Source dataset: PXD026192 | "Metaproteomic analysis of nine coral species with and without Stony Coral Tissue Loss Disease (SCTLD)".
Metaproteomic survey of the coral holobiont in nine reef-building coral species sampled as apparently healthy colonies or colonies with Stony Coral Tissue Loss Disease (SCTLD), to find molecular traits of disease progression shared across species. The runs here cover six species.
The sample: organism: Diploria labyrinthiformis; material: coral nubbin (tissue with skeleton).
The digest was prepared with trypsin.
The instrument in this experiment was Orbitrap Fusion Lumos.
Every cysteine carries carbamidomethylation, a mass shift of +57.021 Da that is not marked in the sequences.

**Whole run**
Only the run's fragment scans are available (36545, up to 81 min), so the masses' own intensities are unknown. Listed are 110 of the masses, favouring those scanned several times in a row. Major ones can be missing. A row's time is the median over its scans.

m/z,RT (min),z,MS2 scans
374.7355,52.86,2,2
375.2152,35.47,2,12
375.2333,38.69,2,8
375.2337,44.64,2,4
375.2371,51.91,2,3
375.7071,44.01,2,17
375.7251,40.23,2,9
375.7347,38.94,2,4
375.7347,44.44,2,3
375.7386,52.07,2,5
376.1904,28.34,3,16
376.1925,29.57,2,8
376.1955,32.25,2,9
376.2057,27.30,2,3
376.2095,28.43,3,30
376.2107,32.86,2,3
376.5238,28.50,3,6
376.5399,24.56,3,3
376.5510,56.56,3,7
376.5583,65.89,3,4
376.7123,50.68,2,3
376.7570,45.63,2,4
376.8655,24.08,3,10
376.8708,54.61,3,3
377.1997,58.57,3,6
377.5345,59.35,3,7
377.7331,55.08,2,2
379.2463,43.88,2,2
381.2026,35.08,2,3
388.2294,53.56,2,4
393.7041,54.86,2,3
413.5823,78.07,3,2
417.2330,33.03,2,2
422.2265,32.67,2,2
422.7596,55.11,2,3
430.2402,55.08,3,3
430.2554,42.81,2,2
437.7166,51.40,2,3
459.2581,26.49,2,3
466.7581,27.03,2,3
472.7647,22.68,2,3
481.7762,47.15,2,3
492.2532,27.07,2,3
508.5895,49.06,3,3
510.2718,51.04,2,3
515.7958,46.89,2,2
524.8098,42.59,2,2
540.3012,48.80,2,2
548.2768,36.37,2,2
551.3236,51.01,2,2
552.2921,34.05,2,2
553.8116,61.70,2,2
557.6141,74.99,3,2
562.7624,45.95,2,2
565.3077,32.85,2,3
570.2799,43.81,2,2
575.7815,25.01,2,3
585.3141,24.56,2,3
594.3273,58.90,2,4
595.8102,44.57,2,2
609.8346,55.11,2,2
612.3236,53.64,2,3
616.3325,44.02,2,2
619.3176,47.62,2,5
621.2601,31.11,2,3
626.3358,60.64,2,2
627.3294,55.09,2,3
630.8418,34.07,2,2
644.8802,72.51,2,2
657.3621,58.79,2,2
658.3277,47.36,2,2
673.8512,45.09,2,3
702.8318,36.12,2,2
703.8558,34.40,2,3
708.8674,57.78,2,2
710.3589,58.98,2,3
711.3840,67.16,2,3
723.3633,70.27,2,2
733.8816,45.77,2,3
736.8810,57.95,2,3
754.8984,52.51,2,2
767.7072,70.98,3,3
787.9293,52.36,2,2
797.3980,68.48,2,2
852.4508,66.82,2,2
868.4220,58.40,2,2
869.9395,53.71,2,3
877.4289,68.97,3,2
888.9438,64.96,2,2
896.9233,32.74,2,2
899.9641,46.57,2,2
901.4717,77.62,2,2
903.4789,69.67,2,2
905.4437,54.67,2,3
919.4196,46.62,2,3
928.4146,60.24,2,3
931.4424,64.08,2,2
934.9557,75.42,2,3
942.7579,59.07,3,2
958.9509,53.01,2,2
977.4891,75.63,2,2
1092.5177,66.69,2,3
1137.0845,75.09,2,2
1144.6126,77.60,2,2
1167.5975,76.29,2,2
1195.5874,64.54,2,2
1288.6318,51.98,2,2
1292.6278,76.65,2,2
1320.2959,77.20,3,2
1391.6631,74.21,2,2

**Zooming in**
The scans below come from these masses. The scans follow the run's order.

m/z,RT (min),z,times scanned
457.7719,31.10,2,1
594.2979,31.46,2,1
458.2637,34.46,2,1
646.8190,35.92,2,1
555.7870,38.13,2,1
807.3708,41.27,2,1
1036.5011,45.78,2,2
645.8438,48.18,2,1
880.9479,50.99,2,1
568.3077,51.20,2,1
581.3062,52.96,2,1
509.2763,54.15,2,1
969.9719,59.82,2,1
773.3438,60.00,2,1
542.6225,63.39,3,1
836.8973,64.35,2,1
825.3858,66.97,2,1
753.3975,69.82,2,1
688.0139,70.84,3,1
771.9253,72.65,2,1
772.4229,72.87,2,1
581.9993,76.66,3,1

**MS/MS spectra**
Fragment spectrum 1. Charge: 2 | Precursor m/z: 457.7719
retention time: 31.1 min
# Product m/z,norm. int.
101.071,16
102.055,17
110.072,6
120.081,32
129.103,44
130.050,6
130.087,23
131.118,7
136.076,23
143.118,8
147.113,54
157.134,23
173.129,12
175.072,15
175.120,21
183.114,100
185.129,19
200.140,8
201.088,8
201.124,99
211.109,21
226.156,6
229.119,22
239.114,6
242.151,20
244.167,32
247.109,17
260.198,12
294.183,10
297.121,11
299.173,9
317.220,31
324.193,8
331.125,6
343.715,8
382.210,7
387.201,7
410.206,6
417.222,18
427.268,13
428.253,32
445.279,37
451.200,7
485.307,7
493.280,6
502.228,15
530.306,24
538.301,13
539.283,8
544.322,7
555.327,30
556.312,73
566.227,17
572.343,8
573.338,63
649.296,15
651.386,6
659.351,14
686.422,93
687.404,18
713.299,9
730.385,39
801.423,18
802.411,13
Top candidate: EVIQQGLK [0.95]
Identified fragments: 101.071 (imm(Q)); 102.055 (a1); 129.103 (y1-H2O); 130.087 (y1-NH3); 147.113 (y1); 201.124 (a2); 211.109 (b2-H2O); 229.119 (b2); 242.151 (IQ internal); 260.198 (y2); 299.173 (QGL internal); 317.220 (y3); 324.193 (b3-H2O); 343.715 (y6++); 427.268 (y4-H2O); 428.253 (y4-NH3); 445.279 (y4); 556.312 (y5-NH3); 573.338 (y5); 686.422 (y6)

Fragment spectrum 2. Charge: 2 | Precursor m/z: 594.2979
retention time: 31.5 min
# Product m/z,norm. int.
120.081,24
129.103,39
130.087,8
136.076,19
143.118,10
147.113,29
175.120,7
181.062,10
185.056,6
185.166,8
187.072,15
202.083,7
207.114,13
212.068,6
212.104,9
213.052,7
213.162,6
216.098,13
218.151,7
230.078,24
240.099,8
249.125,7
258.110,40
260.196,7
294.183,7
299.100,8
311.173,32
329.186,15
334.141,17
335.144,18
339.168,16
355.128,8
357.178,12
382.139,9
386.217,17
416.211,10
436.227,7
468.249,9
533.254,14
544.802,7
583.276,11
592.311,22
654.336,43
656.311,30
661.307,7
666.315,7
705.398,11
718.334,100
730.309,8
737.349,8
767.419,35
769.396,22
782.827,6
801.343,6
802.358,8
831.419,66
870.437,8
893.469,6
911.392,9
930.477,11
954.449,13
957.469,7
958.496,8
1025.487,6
Top candidate: EGAVLGQM[Oxidation]GPGR [0.99]
Identified fragments: 175.120 (y1); 187.072 (b2); 212.104 (GPG internal); 240.099 (b3-H2O); 258.110 (b3); 329.186 (a4); 339.168 (b4-H2O); 357.178 (b4); 386.217 (y4); 416.211 (y8++); 533.254 (y5); 654.336 (y7-CH4SO); 661.307 (y6); 718.334 (y7); 767.419 (y8-CH4SO); 831.419 (y8)

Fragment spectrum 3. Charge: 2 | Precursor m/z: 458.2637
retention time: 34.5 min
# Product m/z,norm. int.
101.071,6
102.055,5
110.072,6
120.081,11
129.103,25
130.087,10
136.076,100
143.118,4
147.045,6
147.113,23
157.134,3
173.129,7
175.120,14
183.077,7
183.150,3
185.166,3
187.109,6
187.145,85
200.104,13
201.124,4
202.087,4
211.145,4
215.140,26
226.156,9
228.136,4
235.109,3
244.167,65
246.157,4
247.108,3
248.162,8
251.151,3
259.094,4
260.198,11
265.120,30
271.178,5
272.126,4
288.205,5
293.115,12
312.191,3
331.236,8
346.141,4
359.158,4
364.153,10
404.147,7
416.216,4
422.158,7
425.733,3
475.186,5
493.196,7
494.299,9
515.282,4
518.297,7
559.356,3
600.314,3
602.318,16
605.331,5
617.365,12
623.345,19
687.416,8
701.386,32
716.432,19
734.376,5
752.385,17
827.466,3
Top candidate: TIVSVGDPK [0.99]
Identified fragments: 129.103 (y1-H2O); 130.087 (y1-NH3); 147.113 (y1); 187.145 (a2); 215.140 (b2); 226.156 (y2-H2O); 244.167 (y2); 272.126 (VGD internal); 359.158 (SVGD internal); 416.216 (y4); 515.282 (y5); 602.318 (y6); 701.386 (y7)

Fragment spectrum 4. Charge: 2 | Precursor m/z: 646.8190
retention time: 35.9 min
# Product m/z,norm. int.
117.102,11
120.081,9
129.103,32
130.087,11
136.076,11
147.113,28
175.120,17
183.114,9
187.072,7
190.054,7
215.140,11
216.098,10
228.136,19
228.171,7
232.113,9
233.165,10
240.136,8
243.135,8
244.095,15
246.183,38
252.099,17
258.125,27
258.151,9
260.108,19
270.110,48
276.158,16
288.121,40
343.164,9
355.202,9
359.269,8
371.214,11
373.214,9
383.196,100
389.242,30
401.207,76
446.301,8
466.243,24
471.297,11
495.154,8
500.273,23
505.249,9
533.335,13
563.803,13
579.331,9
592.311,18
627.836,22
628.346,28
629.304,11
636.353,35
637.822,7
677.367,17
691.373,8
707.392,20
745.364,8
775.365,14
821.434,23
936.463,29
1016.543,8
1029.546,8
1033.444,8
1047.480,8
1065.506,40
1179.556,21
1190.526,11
Top candidate: INEDNAGIGYAR [0.99]
Identified fragments: 136.076 (imm(Y)); 175.120 (y1); 228.136 (b2); 466.243 (y4); 579.331 (y5); 636.353 (y6); 637.822 (precursor-H2O++); 707.392 (y7); 821.434 (y8); 936.463 (y9); 1047.480 (b10); 1065.506 (y10); 1179.556 (y11)

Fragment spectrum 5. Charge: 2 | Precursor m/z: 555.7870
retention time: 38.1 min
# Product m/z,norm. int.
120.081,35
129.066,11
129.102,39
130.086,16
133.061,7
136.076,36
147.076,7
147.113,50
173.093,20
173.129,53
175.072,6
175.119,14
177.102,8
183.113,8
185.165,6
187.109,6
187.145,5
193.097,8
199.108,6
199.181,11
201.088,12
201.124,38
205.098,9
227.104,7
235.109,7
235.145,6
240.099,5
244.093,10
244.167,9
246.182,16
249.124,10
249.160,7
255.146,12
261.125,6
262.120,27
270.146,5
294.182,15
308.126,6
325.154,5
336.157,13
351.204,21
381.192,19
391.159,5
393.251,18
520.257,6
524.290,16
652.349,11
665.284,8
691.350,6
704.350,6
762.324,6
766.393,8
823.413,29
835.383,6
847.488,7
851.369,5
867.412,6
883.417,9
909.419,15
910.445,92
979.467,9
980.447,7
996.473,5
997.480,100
Top candidate: ISSGNQMFVK [0.99]
Identified fragments: 120.081 (imm(F)); 129.102 (y1-H2O); 130.086 (y1-NH3); 147.076 (SS-CO internal); 147.113 (y1); 173.129 (a2); 175.072 (SS internal); 183.113 (b2-H2O); 201.124 (b2); 246.182 (y2); 270.146 (b3-H2O); 393.251 (y3); 524.290 (y4); 652.349 (y5); 766.393 (y6); 823.413 (y7); 910.445 (y8); 979.467 (y9-H2O); 980.447 (y9-NH3); 997.480 (y9)

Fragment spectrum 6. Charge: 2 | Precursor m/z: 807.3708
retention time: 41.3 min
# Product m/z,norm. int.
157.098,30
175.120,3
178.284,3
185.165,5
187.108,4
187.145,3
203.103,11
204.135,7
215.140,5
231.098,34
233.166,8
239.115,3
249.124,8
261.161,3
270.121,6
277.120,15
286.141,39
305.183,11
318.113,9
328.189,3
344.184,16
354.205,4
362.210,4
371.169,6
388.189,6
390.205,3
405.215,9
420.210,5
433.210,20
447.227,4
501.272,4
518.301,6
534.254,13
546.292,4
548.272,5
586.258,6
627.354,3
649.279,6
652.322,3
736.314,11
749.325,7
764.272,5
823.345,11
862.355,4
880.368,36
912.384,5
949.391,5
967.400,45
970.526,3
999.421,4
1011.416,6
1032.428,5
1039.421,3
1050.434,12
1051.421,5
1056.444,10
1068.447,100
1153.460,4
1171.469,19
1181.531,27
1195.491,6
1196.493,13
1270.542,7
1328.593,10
Top candidate: TELVDGSYYSQTHN [0.90]
Identified fragments: 203.103 (a2); 231.098 (b2); 270.121 (y2); 344.184 (b3); 371.169 (y3); 586.258 (y5); 749.325 (y6); 912.384 (y7); 999.421 (y8); 1039.421 (y9-NH3); 1056.444 (y9); 1153.460 (y10-H2O); 1171.469 (y10); 1270.542 (y11)

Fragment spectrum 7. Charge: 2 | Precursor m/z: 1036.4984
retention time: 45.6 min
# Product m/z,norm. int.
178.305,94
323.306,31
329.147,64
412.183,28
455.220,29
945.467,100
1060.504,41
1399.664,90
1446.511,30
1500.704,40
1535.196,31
Top candidate: QAEIETPLEDPSTGDQVNK as its M+1 isotope [0.90]
Identified fragments: 329.147 (b3); 945.467 (y9); 1060.504 (y10); 1399.664 (y13); 1500.704 (y14)

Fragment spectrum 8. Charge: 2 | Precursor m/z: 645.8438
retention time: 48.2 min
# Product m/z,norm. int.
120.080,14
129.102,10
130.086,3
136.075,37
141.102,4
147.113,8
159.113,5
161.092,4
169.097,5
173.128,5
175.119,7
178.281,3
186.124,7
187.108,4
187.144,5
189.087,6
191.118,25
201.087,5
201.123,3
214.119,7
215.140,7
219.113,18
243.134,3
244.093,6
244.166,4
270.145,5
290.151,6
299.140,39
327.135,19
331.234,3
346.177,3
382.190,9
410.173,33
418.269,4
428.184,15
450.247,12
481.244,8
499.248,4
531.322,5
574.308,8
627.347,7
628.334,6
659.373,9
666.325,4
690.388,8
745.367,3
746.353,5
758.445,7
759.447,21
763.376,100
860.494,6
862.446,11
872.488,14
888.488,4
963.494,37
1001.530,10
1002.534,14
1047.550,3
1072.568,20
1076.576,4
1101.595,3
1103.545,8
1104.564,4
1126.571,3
Top candidate: AFAENVQAELAK [0.99]
Identified fragments: 120.080 (imm(F)); 129.102 (y1-H2O); 130.086 (y1-NH3); 147.113 (y1); 191.118 (a2); 201.123 (y2-NH3); 219.113 (b2); 290.151 (b3); 331.234 (y3); 531.322 (y5); 659.373 (y6); 758.445 (y7); 872.488 (y8); 1001.530 (y9); 1072.568 (y10); 1126.571 (b11-H2O)

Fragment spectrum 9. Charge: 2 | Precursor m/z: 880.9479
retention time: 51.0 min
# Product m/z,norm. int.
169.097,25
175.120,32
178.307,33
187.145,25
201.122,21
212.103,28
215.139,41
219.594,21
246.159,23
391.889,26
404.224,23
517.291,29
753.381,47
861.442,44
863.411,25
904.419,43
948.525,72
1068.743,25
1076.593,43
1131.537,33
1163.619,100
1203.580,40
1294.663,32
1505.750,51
Top candidate: PASPNMSQGYLAQVAAR [0.50]; alternatively PASPNMSQGYIAQVAAR [0.50]
Identified fragments, taking the likeliest candidate: 169.097 (b2); 175.120 (y1); 212.103 (PN internal); 246.159 (y2); 753.381 (y14++); 948.525 (y9); 1076.593 (y10); 1163.619 (y11); 1294.663 (y12); 1505.750 (y14)

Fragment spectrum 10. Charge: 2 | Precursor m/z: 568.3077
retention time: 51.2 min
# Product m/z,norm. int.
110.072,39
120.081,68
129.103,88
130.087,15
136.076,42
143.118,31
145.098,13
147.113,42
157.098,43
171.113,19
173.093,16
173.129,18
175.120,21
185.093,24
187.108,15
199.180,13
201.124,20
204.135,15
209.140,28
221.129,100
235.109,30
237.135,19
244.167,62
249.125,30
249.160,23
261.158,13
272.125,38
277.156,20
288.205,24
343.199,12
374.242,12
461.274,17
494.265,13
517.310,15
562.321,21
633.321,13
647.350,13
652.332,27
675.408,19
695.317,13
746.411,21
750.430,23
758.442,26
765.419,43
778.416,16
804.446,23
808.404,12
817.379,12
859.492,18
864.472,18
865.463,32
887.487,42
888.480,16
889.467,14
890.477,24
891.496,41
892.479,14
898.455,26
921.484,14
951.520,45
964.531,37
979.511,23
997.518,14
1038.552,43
Top candidate: GVN[Deamidated]VIYDGIGK [0.99]
Identified fragments: 129.103 (a2); 130.087 (y1-NH3); 136.076 (imm(Y)); 147.113 (y1); 157.098 (b2); 187.108 (y2-NH3); 204.135 (y2); 272.125 (b3); 374.242 (y4); 647.350 (b6); 652.332 (y6); 765.419 (y7); 979.511 (y9)

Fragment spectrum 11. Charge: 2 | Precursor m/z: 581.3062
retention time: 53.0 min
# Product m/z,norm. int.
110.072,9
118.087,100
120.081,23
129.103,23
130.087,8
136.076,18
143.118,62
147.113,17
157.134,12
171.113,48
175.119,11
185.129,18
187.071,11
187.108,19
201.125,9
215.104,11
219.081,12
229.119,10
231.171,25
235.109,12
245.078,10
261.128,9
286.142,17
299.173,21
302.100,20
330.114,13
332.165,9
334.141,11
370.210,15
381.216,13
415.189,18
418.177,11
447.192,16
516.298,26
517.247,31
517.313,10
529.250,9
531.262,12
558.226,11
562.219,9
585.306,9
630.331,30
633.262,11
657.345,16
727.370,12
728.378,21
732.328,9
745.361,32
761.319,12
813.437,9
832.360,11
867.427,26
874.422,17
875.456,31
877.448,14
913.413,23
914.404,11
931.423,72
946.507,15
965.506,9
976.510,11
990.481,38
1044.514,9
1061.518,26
Top candidate: VAQAM[Oxidation]IDQGLV as its M+1 isotope [0.90]; alternatively VAQAM[Oxidation]IDQ[Deamidated]GLV [0.05]
Identified fragments, taking the likeliest candidate: 118.087 (y1); 143.118 (a2); 171.113 (b2); 231.171 (y2); 299.173 (b3); 332.165 (AM[Oxidation]I internal); 370.210 (b4); 418.177 (AQAM[Oxidation] internal); 447.192 (AM[Oxidation]ID internal); 517.247 (b5); 630.331 (b6); 745.361 (b7); 913.413 (b9-NH3); 1044.514 (y10-NH3)

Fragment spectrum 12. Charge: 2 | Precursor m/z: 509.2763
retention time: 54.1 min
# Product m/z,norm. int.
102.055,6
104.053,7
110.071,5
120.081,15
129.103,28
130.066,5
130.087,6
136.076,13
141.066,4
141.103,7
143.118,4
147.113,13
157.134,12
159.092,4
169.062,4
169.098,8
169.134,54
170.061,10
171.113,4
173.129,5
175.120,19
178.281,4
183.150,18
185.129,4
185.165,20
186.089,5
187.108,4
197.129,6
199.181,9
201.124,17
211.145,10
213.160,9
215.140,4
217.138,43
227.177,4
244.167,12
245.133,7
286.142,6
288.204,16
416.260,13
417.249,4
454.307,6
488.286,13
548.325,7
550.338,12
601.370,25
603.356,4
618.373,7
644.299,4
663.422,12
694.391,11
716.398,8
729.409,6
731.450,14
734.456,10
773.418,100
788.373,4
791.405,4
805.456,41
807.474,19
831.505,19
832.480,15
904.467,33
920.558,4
Top candidate: LMGDLAQ[Deamidated]LR [0.98]
Identified fragments: 104.053 (imm(M)); 175.120 (y1); 217.138 (a2); 245.133 (b2); 286.142 (GDL internal); 288.204 (y2); 417.249 (y3); 488.286 (y4); 601.370 (y5); 716.398 (y6); 773.418 (y7); 904.467 (y8)

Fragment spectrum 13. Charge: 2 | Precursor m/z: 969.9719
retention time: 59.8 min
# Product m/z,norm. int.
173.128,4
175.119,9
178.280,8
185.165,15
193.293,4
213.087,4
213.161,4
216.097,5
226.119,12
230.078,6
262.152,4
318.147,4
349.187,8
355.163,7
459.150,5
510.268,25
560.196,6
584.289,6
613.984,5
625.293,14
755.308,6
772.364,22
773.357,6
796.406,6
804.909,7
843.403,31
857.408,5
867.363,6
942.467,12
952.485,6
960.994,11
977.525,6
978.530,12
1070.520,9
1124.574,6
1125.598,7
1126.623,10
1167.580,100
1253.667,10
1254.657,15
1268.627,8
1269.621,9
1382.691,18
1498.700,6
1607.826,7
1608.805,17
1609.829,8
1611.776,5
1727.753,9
Top candidate: LVDGGDNTPQVAFDFTSR [0.99]
Identified fragments: 175.119 (y1); 185.165 (a2); 213.161 (b2); 216.097 (NT internal); 226.119 (PQ internal); 230.078 (DN internal); 262.152 (y2); 510.268 (y4); 584.289 (y10++); 625.293 (y5); 755.308 (b8-NH3); 772.364 (y6); 843.403 (y7); 942.467 (y8); 1070.520 (y9); 1167.580 (b12); 1268.627 (y11); 1269.621 (y11 13C); 1382.691 (y12)

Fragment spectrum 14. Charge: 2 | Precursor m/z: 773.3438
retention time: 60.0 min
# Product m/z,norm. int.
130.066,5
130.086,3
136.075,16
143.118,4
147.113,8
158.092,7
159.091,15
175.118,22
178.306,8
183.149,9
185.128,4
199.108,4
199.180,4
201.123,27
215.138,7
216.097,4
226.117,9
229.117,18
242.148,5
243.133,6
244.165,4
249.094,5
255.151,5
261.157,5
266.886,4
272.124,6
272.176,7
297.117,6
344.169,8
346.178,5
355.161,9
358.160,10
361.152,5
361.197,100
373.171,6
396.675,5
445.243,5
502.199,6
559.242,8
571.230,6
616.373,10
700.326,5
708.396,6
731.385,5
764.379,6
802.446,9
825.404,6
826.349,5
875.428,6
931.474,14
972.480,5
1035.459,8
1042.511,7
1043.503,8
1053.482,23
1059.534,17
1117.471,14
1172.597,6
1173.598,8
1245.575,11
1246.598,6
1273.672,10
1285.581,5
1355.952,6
Top candidate: unassigned

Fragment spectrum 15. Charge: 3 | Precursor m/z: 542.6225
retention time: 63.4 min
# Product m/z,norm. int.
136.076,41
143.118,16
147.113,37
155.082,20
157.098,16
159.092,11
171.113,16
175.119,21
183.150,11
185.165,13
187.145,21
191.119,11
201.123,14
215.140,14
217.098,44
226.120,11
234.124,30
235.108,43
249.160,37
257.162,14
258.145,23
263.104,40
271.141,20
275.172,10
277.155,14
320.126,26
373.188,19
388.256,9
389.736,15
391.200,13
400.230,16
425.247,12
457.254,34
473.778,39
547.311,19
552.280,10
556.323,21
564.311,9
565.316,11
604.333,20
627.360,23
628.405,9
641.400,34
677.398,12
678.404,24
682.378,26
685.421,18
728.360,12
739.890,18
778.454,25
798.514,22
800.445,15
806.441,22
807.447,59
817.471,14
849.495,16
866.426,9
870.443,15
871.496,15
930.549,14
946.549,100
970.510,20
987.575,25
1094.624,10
Top candidate: unknown

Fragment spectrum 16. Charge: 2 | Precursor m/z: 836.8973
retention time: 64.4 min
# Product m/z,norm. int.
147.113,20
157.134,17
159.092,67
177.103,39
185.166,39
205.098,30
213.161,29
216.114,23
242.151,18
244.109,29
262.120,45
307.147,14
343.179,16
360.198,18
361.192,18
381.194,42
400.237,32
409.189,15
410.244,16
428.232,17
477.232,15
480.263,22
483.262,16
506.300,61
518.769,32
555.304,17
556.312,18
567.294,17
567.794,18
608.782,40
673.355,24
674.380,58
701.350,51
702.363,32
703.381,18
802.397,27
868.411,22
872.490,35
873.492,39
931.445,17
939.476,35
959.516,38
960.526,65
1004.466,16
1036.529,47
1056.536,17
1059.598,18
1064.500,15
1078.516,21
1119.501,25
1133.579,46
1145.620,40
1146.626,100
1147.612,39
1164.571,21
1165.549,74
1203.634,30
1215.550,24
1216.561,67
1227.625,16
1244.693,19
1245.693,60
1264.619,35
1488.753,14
Top candidate: GFGFVSFETPEEAQK [0.99]
Identified fragments: 147.113 (y1); 177.103 (a2); 205.098 (b2); 244.109 (b3-H2O); 262.120 (b3); 381.194 (a4); 409.189 (b4); 701.350 (y6); 802.397 (y7); 931.445 (y8); 1078.516 (y9); 1165.549 (y10); 1264.619 (y11)

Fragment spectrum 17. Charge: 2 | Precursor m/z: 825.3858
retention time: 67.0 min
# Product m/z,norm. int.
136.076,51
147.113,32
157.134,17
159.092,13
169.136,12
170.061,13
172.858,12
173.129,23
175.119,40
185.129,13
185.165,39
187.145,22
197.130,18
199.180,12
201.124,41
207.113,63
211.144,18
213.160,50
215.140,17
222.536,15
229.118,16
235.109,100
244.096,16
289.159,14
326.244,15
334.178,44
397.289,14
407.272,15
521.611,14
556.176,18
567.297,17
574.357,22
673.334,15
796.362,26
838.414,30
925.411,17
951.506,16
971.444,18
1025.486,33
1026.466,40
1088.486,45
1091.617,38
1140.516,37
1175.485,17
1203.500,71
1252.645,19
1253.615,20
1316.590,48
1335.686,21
Top candidate: SFVIDYENN[Deamidated]CFLK [0.55]; alternatively SFVIDYEN[Deamidated]NCFLK [0.40]
Identified fragments, taking the likeliest candidate: 136.076 (imm(Y)); 147.113 (y1); 207.113 (a2); 235.109 (b2); 334.178 (b3); 407.272 (y3); 567.297 (y4); 796.362 (y6); 925.411 (y7); 1088.486 (y8); 1203.500 (y9); 1316.590 (y10)

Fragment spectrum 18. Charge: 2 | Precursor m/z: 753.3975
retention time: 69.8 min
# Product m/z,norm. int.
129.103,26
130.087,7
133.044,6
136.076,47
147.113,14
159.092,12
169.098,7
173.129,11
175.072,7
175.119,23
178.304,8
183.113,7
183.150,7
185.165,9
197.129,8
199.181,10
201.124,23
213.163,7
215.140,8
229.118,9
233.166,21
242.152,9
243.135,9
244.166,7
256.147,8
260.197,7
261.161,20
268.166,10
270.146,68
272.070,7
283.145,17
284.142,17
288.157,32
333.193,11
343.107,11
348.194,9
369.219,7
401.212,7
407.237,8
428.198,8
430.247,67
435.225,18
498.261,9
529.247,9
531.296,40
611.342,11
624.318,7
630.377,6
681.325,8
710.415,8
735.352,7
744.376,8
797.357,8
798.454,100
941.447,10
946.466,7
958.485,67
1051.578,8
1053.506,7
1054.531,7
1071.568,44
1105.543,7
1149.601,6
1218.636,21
Top candidate: SSIFLCPAVTPWK [0.99]
Identified fragments: 129.103 (y1-H2O); 130.087 (y1-NH3); 133.044 (imm(C(cam))); 147.113 (y1); 159.092 (imm(W)); 169.098 (PA internal); 173.129 (SI-CO internal); 175.072 (b2); 183.113 (SI-H2O internal); 201.124 (SI internal); 233.166 (IF-CO internal); 256.147 (PW-CO internal); 261.161 (IF internal); 268.166 (PAV internal); 270.146 (b3-H2O); 284.142 (PW internal); 288.157 (b3); 333.193 (y2); 348.194 (SIF internal); 428.198 (CPAV internal); 430.247 (y3); 435.225 (b4); 531.296 (y4); 798.454 (y7); 958.485 (y8); 1071.568 (y9); 1218.636 (y10)

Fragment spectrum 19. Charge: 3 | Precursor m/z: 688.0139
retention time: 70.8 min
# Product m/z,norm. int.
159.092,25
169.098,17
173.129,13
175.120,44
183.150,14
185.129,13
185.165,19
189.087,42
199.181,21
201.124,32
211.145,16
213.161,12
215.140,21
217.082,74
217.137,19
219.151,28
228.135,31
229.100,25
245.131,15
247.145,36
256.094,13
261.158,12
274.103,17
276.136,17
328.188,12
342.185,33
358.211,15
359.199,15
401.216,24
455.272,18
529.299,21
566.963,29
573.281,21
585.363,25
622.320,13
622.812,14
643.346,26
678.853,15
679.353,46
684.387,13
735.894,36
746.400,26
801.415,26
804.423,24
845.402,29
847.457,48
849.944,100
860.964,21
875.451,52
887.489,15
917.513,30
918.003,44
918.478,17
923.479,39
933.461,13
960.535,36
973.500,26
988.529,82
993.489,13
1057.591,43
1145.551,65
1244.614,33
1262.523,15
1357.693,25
Top candidate: SEFPMILVGN[Deamidated]KSDLEPER [0.98]
Identified fragments: 175.120 (y1); 189.087 (a2); 217.082 (b2); 342.185 (PMI internal); 401.216 (y3); 455.272 (PMIL internal); 566.963 (y15+++); 573.281 (y10++); 622.812 (y11++); 643.346 (y5); 679.353 (y12++); 735.894 (y13++); 801.415 (y14++); 845.402 (y7); 849.944 (y15++); 923.479 (y16++); 973.500 (y8); 1145.551 (y10); 1244.614 (y11); 1357.693 (y12)

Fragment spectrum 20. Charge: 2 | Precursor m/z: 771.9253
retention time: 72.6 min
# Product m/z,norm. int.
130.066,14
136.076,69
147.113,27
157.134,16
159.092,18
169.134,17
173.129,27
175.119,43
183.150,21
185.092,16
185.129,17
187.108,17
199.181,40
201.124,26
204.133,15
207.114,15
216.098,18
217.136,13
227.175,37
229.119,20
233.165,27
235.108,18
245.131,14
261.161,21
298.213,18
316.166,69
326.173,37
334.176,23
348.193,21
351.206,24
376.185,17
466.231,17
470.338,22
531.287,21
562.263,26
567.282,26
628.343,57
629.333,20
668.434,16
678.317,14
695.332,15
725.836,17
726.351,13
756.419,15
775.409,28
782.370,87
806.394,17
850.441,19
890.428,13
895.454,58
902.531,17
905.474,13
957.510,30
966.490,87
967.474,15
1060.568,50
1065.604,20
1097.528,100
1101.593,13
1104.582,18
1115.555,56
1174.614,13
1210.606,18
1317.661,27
Top candidate: VSFLLSISQTDFGK as its M+1 isotope [0.99]
Identified fragments: 147.113 (y1); 187.108 (b2); 204.133 (y2); 316.166 (b3-H2O); 334.176 (b3); 348.193 (SFL internal); 351.206 (y3); 466.231 (y4); 567.282 (y5); 678.317 (y6-NH3); 695.332 (y6); 782.370 (y7); 895.454 (y8); 1174.614 (b11-NH3)

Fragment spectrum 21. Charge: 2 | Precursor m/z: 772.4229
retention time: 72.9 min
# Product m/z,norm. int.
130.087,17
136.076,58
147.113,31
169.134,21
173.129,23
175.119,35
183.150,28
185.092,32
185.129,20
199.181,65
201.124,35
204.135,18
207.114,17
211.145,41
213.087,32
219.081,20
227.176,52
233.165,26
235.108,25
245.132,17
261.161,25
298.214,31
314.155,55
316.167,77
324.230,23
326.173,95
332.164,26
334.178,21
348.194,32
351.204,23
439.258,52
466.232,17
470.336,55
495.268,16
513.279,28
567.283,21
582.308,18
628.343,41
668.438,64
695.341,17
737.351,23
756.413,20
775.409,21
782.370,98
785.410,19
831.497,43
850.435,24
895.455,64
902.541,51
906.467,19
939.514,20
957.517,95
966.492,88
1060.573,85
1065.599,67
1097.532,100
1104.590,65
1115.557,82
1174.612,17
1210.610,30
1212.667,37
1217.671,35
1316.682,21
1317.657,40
Top candidate: VSFLLSISQTDFGK as its M+2 isotope [0.99]
Identified fragments: 130.087 (y1-NH3); 147.113 (y1); 204.135 (y2); 316.167 (b3-H2O); 334.178 (b3); 351.204 (y3); 466.232 (y4); 567.283 (y5); 695.341 (y6); 782.370 (y7); 895.455 (y8); 1174.612 (b11-NH3)
Further peaks fit a co-eluting peptide: MSLFYAYPTPILK, charge 2, m/z 772.42; its peaks: 219.081 (b2); 332.164 (b3); 470.336 (y4); 668.438 (y6); 831.497 (y7); 902.541 (y8); 1065.599 (y9); 1212.667 (y10)

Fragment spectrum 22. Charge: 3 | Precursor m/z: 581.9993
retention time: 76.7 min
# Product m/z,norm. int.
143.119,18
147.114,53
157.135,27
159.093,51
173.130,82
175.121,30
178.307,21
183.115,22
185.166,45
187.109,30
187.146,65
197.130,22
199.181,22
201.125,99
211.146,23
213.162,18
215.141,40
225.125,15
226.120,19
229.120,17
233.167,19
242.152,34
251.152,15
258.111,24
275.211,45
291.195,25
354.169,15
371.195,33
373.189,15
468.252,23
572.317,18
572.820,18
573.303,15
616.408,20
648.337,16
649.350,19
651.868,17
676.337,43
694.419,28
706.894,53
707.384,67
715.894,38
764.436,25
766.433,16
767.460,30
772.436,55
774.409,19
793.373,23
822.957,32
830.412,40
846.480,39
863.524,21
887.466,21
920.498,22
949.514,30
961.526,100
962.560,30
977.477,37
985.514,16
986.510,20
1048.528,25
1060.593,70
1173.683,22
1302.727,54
Top candidate: VEVELLGTKCPATVVK as its M+1 isotope [0.65]
Identified fragments: 147.114 (y1); 173.130 (y3++); 201.125 (a2); 215.141 (y4-NH3++); 229.120 (b2); 649.350 (b12++); 1060.593 (y10); 1173.683 (y11)

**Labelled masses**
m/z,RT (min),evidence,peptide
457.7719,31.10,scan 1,EVIQQGLK
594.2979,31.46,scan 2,EGAVLGQM[Oxidation]GPGR
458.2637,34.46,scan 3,TIVSVGDPK
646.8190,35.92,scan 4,INEDNAGIGYAR
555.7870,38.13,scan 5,ISSGNQMFVK
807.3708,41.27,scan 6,TELVDGSYYSQTHN
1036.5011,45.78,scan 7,QAEIETPLEDPSTGDQVNK as its M+1 isotope
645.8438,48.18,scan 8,AFAENVQAELAK
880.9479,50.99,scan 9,PASPNMSQGYLAQVAAR (I or L uncertain)
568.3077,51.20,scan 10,GVN[Deamidated]VIYDGIGK
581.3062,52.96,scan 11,VAQAM[Oxidation]IDQGLV as its M+1 isotope
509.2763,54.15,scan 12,LMGDLAQ[Deamidated]LR
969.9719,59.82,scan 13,LVDGGDNTPQVAFDFTSR
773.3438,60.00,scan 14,no label
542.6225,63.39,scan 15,no label
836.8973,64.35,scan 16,GFGFVSFETPEEAQK
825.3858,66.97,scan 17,SFVIDYENN[Deamidated]CFLK (site uncertain)
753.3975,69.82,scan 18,SSIFLCPAVTPWK
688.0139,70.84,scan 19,SEFPMILVGN[Deamidated]KSDLEPER
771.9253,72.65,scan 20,VSFLLSISQTDFGK as its M+1 isotope
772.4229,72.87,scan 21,VSFLLSISQTDFGK as its M+2 isotope
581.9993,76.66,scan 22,VEVELLGTKCPATVVK as its M+1 isotope (uncertain)